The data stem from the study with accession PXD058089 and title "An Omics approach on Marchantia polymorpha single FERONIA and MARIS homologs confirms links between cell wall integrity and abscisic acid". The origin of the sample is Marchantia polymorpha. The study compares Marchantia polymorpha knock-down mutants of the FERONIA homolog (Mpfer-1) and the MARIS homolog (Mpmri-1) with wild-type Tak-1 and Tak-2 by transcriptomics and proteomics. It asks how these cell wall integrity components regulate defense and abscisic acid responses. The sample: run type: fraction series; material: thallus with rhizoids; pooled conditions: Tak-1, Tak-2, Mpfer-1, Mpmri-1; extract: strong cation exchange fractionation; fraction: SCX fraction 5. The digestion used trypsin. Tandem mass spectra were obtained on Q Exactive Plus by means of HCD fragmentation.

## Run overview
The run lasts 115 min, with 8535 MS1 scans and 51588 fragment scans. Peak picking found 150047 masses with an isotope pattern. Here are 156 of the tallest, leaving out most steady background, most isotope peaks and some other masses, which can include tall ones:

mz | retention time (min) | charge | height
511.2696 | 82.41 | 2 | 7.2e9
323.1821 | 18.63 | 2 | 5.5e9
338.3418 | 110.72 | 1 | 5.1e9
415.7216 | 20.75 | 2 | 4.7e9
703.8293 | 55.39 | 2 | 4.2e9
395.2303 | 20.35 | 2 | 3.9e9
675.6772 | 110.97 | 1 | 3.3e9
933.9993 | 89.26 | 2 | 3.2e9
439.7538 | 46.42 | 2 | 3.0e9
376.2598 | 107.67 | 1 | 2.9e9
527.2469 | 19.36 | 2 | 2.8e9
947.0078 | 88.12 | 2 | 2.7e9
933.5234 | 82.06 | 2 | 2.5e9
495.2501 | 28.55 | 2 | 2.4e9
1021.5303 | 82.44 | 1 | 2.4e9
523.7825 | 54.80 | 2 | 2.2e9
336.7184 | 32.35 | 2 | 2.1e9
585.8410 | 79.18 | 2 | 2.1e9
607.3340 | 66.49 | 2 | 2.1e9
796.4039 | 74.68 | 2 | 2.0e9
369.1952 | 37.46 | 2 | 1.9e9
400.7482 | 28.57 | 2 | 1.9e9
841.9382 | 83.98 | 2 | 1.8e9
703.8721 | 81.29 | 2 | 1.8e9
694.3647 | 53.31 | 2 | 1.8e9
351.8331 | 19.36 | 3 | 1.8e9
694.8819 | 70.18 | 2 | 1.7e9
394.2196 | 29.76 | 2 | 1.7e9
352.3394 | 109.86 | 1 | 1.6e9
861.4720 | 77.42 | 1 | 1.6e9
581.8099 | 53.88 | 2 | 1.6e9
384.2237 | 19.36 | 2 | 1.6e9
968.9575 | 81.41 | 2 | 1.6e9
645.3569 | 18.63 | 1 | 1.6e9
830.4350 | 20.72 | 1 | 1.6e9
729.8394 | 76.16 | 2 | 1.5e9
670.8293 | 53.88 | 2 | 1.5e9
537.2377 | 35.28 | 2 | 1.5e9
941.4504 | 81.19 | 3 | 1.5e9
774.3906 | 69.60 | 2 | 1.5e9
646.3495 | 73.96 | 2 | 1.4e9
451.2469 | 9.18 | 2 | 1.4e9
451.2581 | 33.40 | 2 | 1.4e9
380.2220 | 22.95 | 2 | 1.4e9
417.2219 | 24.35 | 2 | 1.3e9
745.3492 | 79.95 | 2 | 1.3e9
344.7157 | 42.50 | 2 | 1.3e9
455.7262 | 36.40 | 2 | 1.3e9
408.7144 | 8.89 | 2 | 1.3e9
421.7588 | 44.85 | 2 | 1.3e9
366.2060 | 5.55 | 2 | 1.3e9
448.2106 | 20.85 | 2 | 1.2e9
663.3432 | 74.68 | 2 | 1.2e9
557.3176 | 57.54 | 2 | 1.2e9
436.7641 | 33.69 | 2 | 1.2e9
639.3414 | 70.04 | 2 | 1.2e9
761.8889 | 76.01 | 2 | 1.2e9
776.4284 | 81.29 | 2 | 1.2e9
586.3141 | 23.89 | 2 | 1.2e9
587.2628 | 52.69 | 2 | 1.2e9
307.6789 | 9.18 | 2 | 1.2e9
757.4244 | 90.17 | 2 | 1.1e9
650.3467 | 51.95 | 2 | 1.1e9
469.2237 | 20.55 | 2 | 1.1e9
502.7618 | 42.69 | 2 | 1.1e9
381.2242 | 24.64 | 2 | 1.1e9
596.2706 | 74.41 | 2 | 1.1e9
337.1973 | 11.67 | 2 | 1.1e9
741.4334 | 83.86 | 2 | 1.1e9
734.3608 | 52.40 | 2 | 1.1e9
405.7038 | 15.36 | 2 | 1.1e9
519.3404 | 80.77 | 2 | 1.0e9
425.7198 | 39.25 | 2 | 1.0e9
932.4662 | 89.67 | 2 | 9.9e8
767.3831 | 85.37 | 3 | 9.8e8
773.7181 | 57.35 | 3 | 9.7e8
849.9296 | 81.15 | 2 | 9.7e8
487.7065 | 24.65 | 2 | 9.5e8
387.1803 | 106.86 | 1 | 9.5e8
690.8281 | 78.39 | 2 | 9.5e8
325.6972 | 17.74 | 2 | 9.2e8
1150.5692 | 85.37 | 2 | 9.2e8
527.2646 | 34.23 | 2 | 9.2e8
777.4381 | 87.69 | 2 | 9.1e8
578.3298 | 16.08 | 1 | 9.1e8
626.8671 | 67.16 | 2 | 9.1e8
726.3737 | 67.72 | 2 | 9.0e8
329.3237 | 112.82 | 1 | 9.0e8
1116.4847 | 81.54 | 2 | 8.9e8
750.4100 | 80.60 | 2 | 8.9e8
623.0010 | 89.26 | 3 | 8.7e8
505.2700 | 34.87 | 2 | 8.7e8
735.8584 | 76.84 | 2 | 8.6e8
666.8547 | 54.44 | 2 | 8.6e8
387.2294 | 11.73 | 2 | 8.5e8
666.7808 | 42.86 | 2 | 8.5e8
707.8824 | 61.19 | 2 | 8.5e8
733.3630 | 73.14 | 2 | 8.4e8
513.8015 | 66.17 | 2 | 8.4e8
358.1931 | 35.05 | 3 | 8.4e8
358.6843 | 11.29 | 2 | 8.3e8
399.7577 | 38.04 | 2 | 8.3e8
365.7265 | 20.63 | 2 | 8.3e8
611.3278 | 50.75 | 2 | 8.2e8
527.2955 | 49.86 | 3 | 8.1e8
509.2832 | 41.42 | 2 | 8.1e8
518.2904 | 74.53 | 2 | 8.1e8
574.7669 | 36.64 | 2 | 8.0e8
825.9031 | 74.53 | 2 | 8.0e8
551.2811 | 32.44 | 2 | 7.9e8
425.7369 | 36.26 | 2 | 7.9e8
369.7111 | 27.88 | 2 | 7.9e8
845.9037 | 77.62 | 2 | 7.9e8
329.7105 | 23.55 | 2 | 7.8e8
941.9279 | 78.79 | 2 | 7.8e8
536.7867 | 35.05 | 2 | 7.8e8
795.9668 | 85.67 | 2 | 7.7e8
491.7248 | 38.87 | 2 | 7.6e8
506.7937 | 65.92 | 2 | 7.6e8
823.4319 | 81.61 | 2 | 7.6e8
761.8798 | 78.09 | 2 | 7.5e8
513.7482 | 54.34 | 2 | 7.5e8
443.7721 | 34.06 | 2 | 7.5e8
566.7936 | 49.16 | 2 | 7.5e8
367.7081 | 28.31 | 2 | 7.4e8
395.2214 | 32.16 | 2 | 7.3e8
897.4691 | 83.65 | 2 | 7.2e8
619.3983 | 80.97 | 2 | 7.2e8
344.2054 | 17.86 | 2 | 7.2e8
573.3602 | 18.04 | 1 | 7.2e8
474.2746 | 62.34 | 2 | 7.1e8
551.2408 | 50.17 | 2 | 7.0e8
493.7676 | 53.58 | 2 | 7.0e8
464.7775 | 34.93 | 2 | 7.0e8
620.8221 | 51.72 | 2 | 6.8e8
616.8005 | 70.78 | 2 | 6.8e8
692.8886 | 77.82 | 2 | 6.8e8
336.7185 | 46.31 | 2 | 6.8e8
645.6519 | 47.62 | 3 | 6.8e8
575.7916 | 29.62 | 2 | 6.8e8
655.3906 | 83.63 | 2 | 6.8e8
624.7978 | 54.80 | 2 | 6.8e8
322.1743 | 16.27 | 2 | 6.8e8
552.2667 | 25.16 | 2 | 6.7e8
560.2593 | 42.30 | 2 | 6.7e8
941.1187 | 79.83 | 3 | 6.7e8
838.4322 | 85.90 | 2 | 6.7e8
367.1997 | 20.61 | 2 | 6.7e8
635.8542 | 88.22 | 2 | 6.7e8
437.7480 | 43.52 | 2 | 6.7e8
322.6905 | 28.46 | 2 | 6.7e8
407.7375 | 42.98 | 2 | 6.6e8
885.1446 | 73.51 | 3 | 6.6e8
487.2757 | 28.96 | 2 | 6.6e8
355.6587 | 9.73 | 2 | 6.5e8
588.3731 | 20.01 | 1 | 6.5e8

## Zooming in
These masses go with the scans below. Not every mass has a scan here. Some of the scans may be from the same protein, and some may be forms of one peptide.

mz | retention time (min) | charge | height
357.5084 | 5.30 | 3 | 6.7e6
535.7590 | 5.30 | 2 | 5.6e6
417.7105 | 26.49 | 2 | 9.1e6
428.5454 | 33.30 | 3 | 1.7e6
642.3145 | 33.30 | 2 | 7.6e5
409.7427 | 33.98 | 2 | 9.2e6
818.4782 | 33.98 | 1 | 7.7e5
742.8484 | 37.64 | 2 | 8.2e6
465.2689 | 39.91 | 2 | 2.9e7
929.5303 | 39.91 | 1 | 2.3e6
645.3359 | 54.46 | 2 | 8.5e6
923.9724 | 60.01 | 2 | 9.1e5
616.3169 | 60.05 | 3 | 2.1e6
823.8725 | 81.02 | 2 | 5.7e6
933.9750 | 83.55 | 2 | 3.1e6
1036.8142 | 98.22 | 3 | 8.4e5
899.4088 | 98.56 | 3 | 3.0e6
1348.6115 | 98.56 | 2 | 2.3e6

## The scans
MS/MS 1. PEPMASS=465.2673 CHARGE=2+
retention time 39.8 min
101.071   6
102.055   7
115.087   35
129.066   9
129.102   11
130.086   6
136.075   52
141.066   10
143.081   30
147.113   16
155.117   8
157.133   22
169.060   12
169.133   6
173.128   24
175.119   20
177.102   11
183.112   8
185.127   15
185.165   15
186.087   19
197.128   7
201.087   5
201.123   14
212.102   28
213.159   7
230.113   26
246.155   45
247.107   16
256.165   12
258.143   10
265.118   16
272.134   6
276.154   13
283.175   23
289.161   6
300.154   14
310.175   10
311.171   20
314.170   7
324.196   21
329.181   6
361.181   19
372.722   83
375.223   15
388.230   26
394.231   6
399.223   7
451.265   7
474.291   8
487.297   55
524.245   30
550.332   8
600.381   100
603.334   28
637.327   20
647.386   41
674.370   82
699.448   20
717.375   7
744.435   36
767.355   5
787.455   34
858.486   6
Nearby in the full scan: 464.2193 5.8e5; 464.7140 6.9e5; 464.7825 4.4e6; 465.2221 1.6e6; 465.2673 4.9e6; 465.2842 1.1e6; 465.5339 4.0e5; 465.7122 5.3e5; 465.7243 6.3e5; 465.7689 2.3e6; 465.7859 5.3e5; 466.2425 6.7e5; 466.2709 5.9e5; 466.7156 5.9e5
Sequence: AAIAEVVEK
Assignment confidence: 99%
Source protein: Mitochondrial pyruvate carrier (AXG93_2022s1060, A0A176VZD5)
Peak annotations: immonium E = 102.06 | a2 = 115.09 | y1-H2O = 129.10 | y1-NH3 = 130.09 | b2 = 143.08 | y1 = 147.11 | b3 = 256.17 | y2-H2O = 258.14 | y2 = 276.15 | int AEV = 300.15 | int IAE = 314.17 | y3 = 375.22 | y7++ = 394.23 | int AEVV = 399.22 | y4 = 474.29 | y5 = 603.33 | y6 = 674.37 | y7 = 787.46 | y8 = 858.49
Probable second peptide in the scan: GATVIVVNR (2+, m/z 464.78): b2 = 129.07 | y1 = 175.12 | b3 = 230.11 | y2 = 289.16 | b4 = 329.18 | y3 = 388.23 | y4 = 487.30 | y5 = 600.38 | y6 = 699.45

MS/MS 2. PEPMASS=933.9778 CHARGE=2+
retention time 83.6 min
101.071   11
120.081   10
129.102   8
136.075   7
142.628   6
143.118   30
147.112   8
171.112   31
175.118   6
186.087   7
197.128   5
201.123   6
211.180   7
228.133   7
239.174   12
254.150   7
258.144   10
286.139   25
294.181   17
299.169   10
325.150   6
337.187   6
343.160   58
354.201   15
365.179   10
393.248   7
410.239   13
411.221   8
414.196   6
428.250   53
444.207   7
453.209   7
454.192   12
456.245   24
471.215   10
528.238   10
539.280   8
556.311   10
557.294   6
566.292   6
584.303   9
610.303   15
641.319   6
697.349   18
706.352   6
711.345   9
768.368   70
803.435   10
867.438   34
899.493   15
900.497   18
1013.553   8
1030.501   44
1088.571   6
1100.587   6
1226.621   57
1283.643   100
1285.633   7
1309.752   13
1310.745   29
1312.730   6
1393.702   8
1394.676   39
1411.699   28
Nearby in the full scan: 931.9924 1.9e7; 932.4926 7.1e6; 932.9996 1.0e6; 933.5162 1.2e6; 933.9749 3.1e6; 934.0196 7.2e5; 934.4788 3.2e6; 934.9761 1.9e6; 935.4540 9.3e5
Sequence: GLDGIQGPVYVGTGC(cam)VFK
Assignment confidence: 99%
Source protein: Cellulose synthase (AXG93_702s1210, A0A176W919)
Peak annotations: immonium Q = 101.07 | immonium F = 120.08 | y1-H2O = 129.10 | immonium Y = 136.08 | a2 = 143.12 | y1 = 147.11 | b2 = 171.11 | int QG = 186.09 | int PV = 197.13 | int GPV = 254.15 | a3 = 258.14 | b3 = 286.14 | y2 = 294.18 | int GIQ = 299.17 | b4-H2O = 325.15 | b4 = 343.16 | y3 = 393.25 | int DGIQ = 414.20 | a5 = 428.25 | b5 = 456.25 | a6 = 556.31 | b6-H2O = 566.29 | b6 = 584.30 | y5 = 610.30 | b7 = 641.32 | y13-H2O++ = 697.35 | y13++ = 706.35 | y6 = 711.35 | y7 = 768.37 | y8 = 867.44 | y9 = 1030.50 | y11 = 1226.62 | y12 = 1283.64 | y13-H2O = 1393.70 | y13-NH3 = 1394.68 | y13 = 1411.70

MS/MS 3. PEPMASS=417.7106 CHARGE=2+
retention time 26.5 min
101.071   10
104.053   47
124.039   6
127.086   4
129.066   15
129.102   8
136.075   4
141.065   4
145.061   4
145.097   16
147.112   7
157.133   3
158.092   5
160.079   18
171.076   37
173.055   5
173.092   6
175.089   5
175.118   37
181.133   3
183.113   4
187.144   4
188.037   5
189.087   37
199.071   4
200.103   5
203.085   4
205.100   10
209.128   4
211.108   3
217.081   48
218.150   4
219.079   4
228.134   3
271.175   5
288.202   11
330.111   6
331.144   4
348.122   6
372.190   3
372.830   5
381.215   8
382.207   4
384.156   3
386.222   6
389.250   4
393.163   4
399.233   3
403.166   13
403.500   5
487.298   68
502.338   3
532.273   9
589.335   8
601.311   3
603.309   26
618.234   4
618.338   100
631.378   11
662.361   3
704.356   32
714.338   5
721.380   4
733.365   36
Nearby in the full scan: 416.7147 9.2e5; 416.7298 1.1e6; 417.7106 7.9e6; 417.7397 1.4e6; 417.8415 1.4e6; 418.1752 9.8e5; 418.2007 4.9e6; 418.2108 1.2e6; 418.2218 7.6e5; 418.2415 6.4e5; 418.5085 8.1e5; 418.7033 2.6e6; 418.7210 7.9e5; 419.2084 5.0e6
Sequence: TDMAQIR
Assignment confidence: 99%
Source protein: t-SNARE coiled-coil homology domain-containing protein (Mp_7g13190, A0AAF6BZ30)
Peak annotations: immonium Q = 101.07 | immonium M = 104.05 | y1-NH3 = 158.09 | int MA-CO = 175.09 | y1 = 175.12 | a2 = 189.09 | b2-H2O = 199.07 | int AQ = 200.10 | int MA = 203.09 | b2 = 217.08 | y2-NH3 = 271.18 | y2 = 288.20 | b3-H2O = 330.11 | int MAQ = 331.14 | b3 = 348.12 | y3-NH3 = 399.23 | y4 = 487.30 | y5-NH3 = 601.31 | y5 = 618.34 | y6 = 733.37

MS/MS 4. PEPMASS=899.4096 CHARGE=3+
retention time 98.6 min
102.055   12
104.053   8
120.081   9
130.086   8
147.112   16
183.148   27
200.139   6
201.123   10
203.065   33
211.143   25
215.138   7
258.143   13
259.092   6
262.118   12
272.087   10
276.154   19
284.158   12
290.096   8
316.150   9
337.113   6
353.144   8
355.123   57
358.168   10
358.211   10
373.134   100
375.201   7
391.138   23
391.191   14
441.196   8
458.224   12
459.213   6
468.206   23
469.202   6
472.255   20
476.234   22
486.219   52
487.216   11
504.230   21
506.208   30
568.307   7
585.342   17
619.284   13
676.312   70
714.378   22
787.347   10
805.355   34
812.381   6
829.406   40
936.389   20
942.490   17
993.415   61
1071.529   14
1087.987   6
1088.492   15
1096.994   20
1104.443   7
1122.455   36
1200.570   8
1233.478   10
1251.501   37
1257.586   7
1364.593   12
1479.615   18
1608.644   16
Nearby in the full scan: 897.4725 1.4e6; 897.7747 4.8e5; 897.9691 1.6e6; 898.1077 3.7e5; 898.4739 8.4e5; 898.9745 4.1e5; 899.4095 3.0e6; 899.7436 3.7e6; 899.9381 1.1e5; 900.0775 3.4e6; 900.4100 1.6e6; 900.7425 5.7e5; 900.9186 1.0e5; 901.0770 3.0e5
Sequence: SDSTIPIFNLEDIEEGMEGLDDEK
Assignment confidence: 99%
Source protein: Cellulose synthase (AXG93_702s1210, A0A176W919)
Peak annotations: immonium E = 102.06 | immonium M = 104.05 | immonium F = 120.08 | y1-NH3 = 130.09 | y1 = 147.11 | int IP-CO = 183.15 | b2 = 203.07 | int IP = 211.14 | int TI = 215.14 | y2-H2O = 258.14 | int EE = 259.09 | int FN = 262.12 | b3-H2O = 272.09 | y2 = 276.15 | b3 = 290.10 | int PIF = 358.21 | b4-H2O = 373.13 | int IFN = 375.20 | b4 = 391.14 | int PIFN = 472.26 | a5 = 476.23 | b5-H2O = 486.22 | b5 = 504.23 | y4 = 506.21 | y5 = 619.28 | y6 = 676.31 | int PIFNLE = 714.38 | y7-H2O = 787.35 | y7 = 805.36 | y8 = 936.39 | y9 = 993.42 | b10-NH3 = 1071.53 | y19-H2O++ = 1087.99 | y19-NH3++ = 1088.49 | y19++ = 1096.99 | y10-H2O = 1104.44 | y10 = 1122.46 | b11-NH3 = 1200.57 | y11-H2O = 1233.48 | y11 = 1251.50 | y12 = 1364.59 | y13 = 1479.62 | y14 = 1608.64

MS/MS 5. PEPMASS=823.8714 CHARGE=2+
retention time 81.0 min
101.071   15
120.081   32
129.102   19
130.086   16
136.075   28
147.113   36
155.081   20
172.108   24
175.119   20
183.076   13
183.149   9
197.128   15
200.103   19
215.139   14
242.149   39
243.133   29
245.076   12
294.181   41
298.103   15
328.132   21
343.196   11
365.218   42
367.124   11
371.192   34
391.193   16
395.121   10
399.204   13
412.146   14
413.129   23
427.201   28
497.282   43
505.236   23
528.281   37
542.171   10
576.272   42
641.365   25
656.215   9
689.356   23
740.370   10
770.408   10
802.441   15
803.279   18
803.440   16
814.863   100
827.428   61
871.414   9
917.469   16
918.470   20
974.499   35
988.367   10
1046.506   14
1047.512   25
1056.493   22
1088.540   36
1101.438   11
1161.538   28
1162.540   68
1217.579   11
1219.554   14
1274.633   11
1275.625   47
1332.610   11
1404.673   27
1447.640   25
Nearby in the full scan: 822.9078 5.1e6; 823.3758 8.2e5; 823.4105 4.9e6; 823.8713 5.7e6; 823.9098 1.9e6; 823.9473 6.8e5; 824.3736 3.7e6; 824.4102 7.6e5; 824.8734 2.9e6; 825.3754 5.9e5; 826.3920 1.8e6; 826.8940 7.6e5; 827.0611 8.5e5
Sequence: QADDENFGELYAFK
Assignment confidence: 99%
Source protein: Cellulose synthase (AXG93_702s1210, A0A176W919)
Peak annotations: a1 = 101.07 | immonium F = 120.08 | y1-H2O = 129.10 | y1-NH3 = 130.09 | immonium Y = 136.08 | y1 = 147.11 | a2 = 172.11 | b2-NH3 = 183.08 | b2 = 200.10 | int EL-CO = 215.14 | int EL = 243.13 | int DE = 245.08 | y2 = 294.18 | b3-NH3 = 298.10 | y3 = 365.22 | b4-H2O = 412.15 | b4-NH3 = 413.13 | y4 = 528.28 | b5-NH3 = 542.17 | y5 = 641.37 | b6-NH3 = 656.22 | y6 = 770.41 | b7-NH3 = 803.28 | prec-H2O++ = 814.86 | y7 = 827.43 | y8 = 974.50 | b9-H2O = 988.37 | y9 = 1088.54 | b10-H2O = 1101.44 | y10 = 1217.58 | y11 = 1332.61 | y12 = 1447.64

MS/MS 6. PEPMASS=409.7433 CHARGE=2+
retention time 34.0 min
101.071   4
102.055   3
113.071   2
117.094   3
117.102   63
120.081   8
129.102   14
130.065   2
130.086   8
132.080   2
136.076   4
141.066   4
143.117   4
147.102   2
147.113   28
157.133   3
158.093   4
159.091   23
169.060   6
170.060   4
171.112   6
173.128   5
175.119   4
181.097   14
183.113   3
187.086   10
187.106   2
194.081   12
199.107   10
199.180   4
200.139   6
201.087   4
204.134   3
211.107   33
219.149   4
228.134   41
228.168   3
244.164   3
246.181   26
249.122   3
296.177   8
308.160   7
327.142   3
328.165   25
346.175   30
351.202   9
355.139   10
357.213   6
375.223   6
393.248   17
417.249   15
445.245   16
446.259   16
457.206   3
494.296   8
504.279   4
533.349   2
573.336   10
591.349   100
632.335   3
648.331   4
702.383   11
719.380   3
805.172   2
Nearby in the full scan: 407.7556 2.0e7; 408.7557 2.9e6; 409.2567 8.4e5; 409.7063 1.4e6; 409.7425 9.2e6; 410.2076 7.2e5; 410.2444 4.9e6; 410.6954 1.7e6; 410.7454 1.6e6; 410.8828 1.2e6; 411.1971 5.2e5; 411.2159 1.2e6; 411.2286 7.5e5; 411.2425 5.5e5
Sequence: VQPTFVK
Assignment confidence: 95%
Source protein: Cellulose synthase (AXG93_702s1210, A0A176W919)
Peak annotations: immonium Q = 101.07 | immonium F = 120.08 | y1-H2O = 129.10 | y1-NH3 = 130.09 | y1 = 147.11 | int PT-CO = 171.11 | int PT-H2O = 181.10 | int PT = 199.11 | a2 = 200.14 | b2-NH3 = 211.11 | b2 = 228.13 | y2-H2O = 228.17 | y2 = 246.18 | int TF = 249.12 | y5++ = 296.18 | b3-NH3 = 308.16 | int PTF-H2O = 328.17 | int PTF = 346.18 | y6-H2O++ = 351.20 | y3 = 393.25 | int PTFV = 445.25 | y4 = 494.30 | y5-H2O = 573.34 | y5 = 591.35 | y6-NH3 = 702.38

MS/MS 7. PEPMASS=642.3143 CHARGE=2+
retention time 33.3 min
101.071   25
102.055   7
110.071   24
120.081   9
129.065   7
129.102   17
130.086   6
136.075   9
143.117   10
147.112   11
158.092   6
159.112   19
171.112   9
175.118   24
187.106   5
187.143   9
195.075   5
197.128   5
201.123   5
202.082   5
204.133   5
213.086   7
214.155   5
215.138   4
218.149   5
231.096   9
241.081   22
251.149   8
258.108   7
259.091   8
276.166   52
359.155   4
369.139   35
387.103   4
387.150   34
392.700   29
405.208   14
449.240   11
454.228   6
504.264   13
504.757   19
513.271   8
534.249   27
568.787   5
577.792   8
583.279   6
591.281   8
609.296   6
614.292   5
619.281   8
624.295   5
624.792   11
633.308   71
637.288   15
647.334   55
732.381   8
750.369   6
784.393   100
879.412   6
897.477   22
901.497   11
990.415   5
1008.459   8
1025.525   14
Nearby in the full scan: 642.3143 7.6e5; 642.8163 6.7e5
Sequence: EEQIHLEETR
Assignment confidence: 99%
Source protein: RPW8 domain-containing protein (Mp_3g09190, A0AAF6AYY8)
Peak annotations: immonium Q = 101.07 | a1 = 102.06 | immonium H = 110.07 | y1-NH3 = 158.09 | y1 = 175.12 | a2 = 231.10 | b2-H2O = 241.08 | int IH = 251.15 | int EQ = 258.11 | b2 = 259.09 | y2 = 276.17 | a3 = 359.16 | b3-H2O = 369.14 | b3 = 387.15 | y6++ = 392.70 | y3 = 405.21 | y7++ = 449.24 | y8-H2O++ = 504.26 | y8-NH3++ = 504.76 | y8++ = 513.27 | y4 = 534.25 | y9-H2O++ = 568.79 | y9++ = 577.79 | a5 = 609.30 | b5-H2O = 619.28 | prec-H2O++ = 633.31 | b5 = 637.29 | y5 = 647.33 | b6 = 750.37 | y6 = 784.39 | b7 = 879.41 | y7 = 897.48 | b8 = 1008.46 | y8 = 1025.53

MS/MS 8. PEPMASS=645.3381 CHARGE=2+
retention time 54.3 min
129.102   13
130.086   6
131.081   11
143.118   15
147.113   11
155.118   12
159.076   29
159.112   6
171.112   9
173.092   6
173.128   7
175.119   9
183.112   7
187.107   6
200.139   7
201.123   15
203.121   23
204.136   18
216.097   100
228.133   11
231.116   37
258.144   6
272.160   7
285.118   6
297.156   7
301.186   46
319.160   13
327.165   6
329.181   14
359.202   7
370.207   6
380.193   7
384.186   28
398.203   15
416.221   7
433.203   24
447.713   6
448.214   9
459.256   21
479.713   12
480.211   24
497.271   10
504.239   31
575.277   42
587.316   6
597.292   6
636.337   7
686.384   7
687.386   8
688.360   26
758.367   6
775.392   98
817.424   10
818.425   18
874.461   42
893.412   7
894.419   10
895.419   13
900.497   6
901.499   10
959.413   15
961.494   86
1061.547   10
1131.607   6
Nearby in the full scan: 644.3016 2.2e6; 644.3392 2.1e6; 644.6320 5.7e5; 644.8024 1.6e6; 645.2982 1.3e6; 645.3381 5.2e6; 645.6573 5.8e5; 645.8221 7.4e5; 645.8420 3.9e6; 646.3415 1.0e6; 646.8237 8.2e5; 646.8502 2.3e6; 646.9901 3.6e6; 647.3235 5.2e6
Sequence: TGGLSVSLAANDGK
Assignment confidence: 99%
Source protein: AT-hook motif nuclear-localized protein (AXG93_1774s1450, A0A176W3J4)
Peak annotations: y1-H2O = 129.10 | y1-NH3 = 130.09 | a2 = 131.08 | int GL-CO = 143.12 | y1 = 147.11 | b2 = 159.08 | int GL = 171.11 | int LS-CO = 173.13 | int LS-H2O = 183.11 | y2-NH3 = 187.11 | int LS = 201.12 | y2 = 204.14 | b3 = 216.10 | int GGL = 228.13 | int GLS = 258.14 | int SLA = 272.16 | a4 = 301.19 | y3 = 319.16 | b4 = 329.18 | int LAAN = 370.21 | b5-H2O = 398.20 | y4 = 433.20 | b6-H2O = 497.27 | y5 = 504.24 | y6 = 575.28 | prec-H2O++ = 636.34 | y7 = 688.36 | y8-NH3 = 758.37 | y8 = 775.39 | y9 = 874.46 | y10 = 961.49 | y12 = 1131.61

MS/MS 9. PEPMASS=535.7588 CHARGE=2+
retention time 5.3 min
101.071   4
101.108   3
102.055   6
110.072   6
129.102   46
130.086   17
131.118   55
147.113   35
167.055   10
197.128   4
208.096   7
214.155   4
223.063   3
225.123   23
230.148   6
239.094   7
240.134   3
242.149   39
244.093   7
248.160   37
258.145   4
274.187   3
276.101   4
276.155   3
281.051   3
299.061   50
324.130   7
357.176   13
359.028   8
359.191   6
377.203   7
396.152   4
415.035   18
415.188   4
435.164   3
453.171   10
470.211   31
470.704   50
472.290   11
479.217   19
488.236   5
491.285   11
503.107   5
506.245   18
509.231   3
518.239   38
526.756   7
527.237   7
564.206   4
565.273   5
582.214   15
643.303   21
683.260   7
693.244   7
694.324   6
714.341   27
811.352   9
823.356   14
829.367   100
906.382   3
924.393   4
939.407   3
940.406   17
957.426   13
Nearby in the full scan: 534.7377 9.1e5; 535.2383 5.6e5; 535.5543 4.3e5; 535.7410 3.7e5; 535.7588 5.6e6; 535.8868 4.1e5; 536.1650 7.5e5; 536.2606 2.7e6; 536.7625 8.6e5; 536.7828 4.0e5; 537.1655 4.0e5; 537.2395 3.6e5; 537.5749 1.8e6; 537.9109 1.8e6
Sequence: LQDAHEETK
Assignment confidence: 99%
Source protein: t-SNARE coiled-coil homology domain-containing protein (Mp_7g13190, A0AAF6BZ30)
Peak annotations: immonium Q = 101.07 | immonium K = 101.11 | immonium E = 102.06 | immonium H = 110.07 | y1-H2O = 129.10 | y1-NH3 = 130.09 | y1 = 147.11 | a2 = 214.16 | b2-NH3 = 225.12 | y2-H2O = 230.15 | b2 = 242.15 | int QD = 244.09 | y2 = 248.16 | int DAH = 324.13 | b3 = 357.18 | y3-H2O = 359.19 | y3 = 377.20 | int HEE = 396.15 | y7++ = 415.19 | int DAHE = 453.17 | y8-H2O++ = 470.21 | y8-NH3++ = 470.70 | y8++ = 479.22 | y4-H2O = 488.24 | y4 = 506.25 | prec-H2O++ = 526.76 | b5 = 565.27 | y5 = 643.30 | y6 = 714.34 | y7-H2O = 811.35 | b7 = 823.36 | y7 = 829.37 | y8-H2O = 939.41 | y8-NH3 = 940.41 | y8 = 957.43

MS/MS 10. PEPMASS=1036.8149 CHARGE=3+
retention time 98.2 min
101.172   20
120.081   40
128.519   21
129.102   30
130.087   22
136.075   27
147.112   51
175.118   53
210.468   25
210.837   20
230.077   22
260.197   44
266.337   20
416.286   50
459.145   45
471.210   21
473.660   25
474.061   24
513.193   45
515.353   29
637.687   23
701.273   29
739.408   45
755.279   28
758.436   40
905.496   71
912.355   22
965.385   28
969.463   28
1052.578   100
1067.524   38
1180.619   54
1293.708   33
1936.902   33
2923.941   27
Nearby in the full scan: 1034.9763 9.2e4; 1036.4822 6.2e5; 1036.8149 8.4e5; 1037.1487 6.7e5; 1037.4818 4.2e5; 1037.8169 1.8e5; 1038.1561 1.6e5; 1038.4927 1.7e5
Sequence: DNNDLEAGPSGTPDGGADMLQFFNEVGVIK as its M+1 isotope
Assignment confidence: 90%
Source protein: t-SNARE coiled-coil homology domain-containing protein (Mp_7g13190, A0AAF6BZ30)
Peak annotations: immonium F = 120.08 | y1-H2O = 129.10 | y1-NH3 = 130.09 | y1 = 147.11 | b2 = 230.08 | y2 = 260.20 | y4 = 416.29 | b4 = 459.15 | int PDGGAD = 513.19 | y5 = 515.35 | b6 = 701.27 | b7-NH3 = 755.28 | y7 = 758.44 | y8 = 905.50 | y9 = 1052.58 | y10 = 1180.62 | y11 = 1293.71

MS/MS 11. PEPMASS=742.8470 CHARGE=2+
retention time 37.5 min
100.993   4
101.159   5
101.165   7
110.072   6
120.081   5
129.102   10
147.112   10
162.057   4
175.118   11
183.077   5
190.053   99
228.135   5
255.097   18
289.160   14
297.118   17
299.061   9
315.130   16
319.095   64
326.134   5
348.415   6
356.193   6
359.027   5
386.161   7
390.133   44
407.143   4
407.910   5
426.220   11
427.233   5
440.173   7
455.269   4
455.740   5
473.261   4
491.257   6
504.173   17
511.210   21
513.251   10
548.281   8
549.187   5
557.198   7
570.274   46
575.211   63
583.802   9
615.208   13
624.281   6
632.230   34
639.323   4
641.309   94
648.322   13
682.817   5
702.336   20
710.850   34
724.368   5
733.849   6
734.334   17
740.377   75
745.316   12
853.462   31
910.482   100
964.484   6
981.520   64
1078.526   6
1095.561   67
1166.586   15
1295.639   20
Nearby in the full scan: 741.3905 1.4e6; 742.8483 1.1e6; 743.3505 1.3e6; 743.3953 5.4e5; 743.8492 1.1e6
Sequence: (ac)-M(ox)EANAGLVAGSHNR
Assignment confidence: 99%
Source protein: Cellulose synthase (AXG93_702s1210, A0A176W919)
Peak annotations: immonium H = 110.07 | a1 = 162.06 | y1 = 175.12 | b1 = 190.05 | int VAG = 228.14 | b2-CH4SO = 255.10 | y2 = 289.16 | int EAN-H2O = 297.12 | int EAN = 315.13 | b2 = 319.10 | b3-CH4SO = 326.13 | int NAGL = 356.19 | b3 = 390.13 | y3 = 426.22 | y8++ = 427.23 | b4-CH4SO = 440.17 | y9++ = 455.74 | y10++ = 491.26 | b4 = 504.17 | b5-CH4SO = 511.21 | y4 = 513.25 | y11++ = 548.28 | b5-H2O = 557.20 | y5 = 570.27 | b5 = 575.21 | y12++ = 583.80 | b6-NH3 = 615.21 | y6-NH3 = 624.28 | b6 = 632.23 | y13-H2O++ = 639.32 | y6 = 641.31 | y13++ = 648.32 | prec-CH4SO++ = 710.85 | prec-H2O++ = 733.85 | prec-NH3++ = 734.33 | y7 = 740.38 | b7 = 745.32 | y8 = 853.46 | y9 = 910.48 | y10-NH3 = 964.48 | y10 = 981.52 | y11-NH3 = 1078.53 | y11 = 1095.56 | y12 = 1166.59 | y13 = 1295.64

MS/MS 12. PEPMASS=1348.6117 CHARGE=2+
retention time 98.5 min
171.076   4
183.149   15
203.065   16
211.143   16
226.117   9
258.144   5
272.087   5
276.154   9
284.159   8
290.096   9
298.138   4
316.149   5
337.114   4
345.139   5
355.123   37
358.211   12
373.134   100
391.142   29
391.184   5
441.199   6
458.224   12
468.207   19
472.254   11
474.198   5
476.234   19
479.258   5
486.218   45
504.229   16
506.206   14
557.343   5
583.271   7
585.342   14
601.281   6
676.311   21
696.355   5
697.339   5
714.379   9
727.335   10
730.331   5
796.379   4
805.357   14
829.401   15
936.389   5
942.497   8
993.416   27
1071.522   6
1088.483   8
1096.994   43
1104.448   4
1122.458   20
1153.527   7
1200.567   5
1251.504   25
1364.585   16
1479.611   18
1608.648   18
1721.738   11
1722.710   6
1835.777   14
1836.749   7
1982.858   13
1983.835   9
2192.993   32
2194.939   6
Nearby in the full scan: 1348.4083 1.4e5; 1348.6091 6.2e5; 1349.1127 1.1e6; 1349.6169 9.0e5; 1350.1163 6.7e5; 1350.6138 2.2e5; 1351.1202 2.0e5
Same neutral mass as scan 4, in a different charge state and at about the same time. The peaks in common include scan 4's y8, y9, y10, y11, y12, y13, y14 and y19++.
Sequence: SDSTIPIFNLEDIEEGMEGLDDEK
Assignment confidence: 99%
Source protein: Cellulose synthase (AXG93_702s1210, A0A176W919)
Peak annotations: int IP-CO = 183.15 | b2 = 203.07 | int IP = 211.14 | y2-H2O = 258.14 | b3-H2O = 272.09 | y2 = 276.15 | b3 = 290.10 | int PIF = 358.21 | b4-H2O = 373.13 | b4 = 391.14 | y3 = 391.18 | int PIFN = 472.25 | a5 = 476.23 | b5-H2O = 486.22 | b5 = 504.23 | y4 = 506.21 | b6-H2O = 583.27 | int PIFNL = 585.34 | b6 = 601.28 | y6 = 676.31 | b7-H2O = 696.36 | int PIFNLE = 714.38 | y7 = 805.36 | y8 = 936.39 | y9 = 993.42 | b10-NH3 = 1071.52 | y19-NH3++ = 1088.48 | y19++ = 1096.99 | y10-H2O = 1104.45 | y10 = 1122.46 | y20++ = 1153.53 | b11-NH3 = 1200.57 | y11 = 1251.50 | y12 = 1364.59 | y13 = 1479.61 | y14 = 1608.65 | y15 = 1721.74 | y16 = 1835.78 | y17 = 1982.86 | y19 = 2192.99

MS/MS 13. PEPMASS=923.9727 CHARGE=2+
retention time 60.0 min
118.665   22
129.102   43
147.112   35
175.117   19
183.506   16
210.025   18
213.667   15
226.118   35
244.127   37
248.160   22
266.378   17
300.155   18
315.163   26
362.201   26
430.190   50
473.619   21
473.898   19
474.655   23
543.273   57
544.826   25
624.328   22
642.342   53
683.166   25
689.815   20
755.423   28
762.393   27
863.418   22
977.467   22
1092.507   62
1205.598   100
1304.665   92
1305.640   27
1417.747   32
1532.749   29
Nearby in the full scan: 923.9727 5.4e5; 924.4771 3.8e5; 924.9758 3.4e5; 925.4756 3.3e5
Sequence: DKADIVIDNTGTLENTK
Assignment confidence: 99%
Source protein: Dephospho-CoA kinase (AXG93_2490s1120, A0A176W778)
Peak annotations: y1-H2O = 129.10 | y1 = 147.11 | b2-H2O = 226.12 | b2 = 244.13 | y2 = 248.16 | int ADI = 300.16 | b3 = 315.16 | y3 = 362.20 | b4 = 430.19 | b5 = 543.27 | b6-H2O = 624.33 | b6 = 642.34 | b7 = 755.42 | y7 = 762.39 | y10 = 1092.51 | y11 = 1205.60 | y12 = 1304.67 | y13 = 1417.75

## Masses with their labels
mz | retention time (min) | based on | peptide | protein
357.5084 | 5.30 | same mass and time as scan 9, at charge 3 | LQDAHEETK | t-SNARE coiled-coil homology domain-containing protein (A0AAF6BZ30)
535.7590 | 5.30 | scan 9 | LQDAHEETK | t-SNARE coiled-coil homology domain-containing protein (A0AAF6BZ30)
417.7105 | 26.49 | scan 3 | TDMAQIR | t-SNARE coiled-coil homology domain-containing protein (A0AAF6BZ30)
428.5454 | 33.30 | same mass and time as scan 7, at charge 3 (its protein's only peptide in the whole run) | EEQIHLEETR | RPW8 domain-containing protein (A0AAF6AYY8) (rests on one peptide)
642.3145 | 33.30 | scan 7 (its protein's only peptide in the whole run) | EEQIHLEETR | RPW8 domain-containing protein (A0AAF6AYY8) (rests on one peptide)
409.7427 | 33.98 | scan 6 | VQPTFVK | Cellulose synthase (A0A176W919)
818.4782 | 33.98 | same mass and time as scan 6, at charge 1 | VQPTFVK | Cellulose synthase (A0A176W919)
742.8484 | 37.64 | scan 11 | (ac)-M(ox)EANAGLVAGSHNR | Cellulose synthase (A0A176W919)
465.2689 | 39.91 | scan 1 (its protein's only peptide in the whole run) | AAIAEVVEK | Mitochondrial pyruvate carrier (A0A176VZD5) (rests on one peptide)
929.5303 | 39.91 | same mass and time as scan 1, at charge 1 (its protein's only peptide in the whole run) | AAIAEVVEK | Mitochondrial pyruvate carrier (A0A176VZD5) (rests on one peptide)
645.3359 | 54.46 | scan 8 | TGGLSVSLAANDGK | AT-hook motif nuclear-localized protein (A0A176W3J4)
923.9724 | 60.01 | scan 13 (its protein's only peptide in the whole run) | DKADIVIDNTGTLENTK | Dephospho-CoA kinase (A0A176W778) (rests on one peptide)
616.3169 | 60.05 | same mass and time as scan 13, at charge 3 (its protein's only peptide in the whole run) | DKADIVIDNTGTLENTK | Dephospho-CoA kinase (A0A176W778) (rests on one peptide)
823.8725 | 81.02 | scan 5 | QADDENFGELYAFK | Cellulose synthase (A0A176W919)
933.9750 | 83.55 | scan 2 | GLDGIQGPVYVGTGC(cam)VFK | Cellulose synthase (A0A176W919)
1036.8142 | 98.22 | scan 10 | DNNDLEAGPSGTPDGGADMLQFFNEVGVIK as its M+1 isotope | t-SNARE coiled-coil homology domain-containing protein (A0AAF6BZ30)
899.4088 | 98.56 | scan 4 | SDSTIPIFNLEDIEEGMEGLDDEK | Cellulose synthase (A0A176W919)
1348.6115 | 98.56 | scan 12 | SDSTIPIFNLEDIEEGMEGLDDEK | Cellulose synthase (A0A176W919)

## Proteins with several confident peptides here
- Scans 2, 4, 5, 6, 11 and 12: 5 peptides of Cellulose synthase (AXG93_702s1210, A0A176W919). These scans cover residues 1-14, 467-473, 643-660, 715-738 and 989-1002 of its 1108 residues.
- Scans 3, 9 and 10: 3 peptides of t-SNARE coiled-coil homology domain-containing protein (Mp_7g13190, A0AAF6BZ30). These scans cover residues 29-65 and 71-79 of its 317 residues.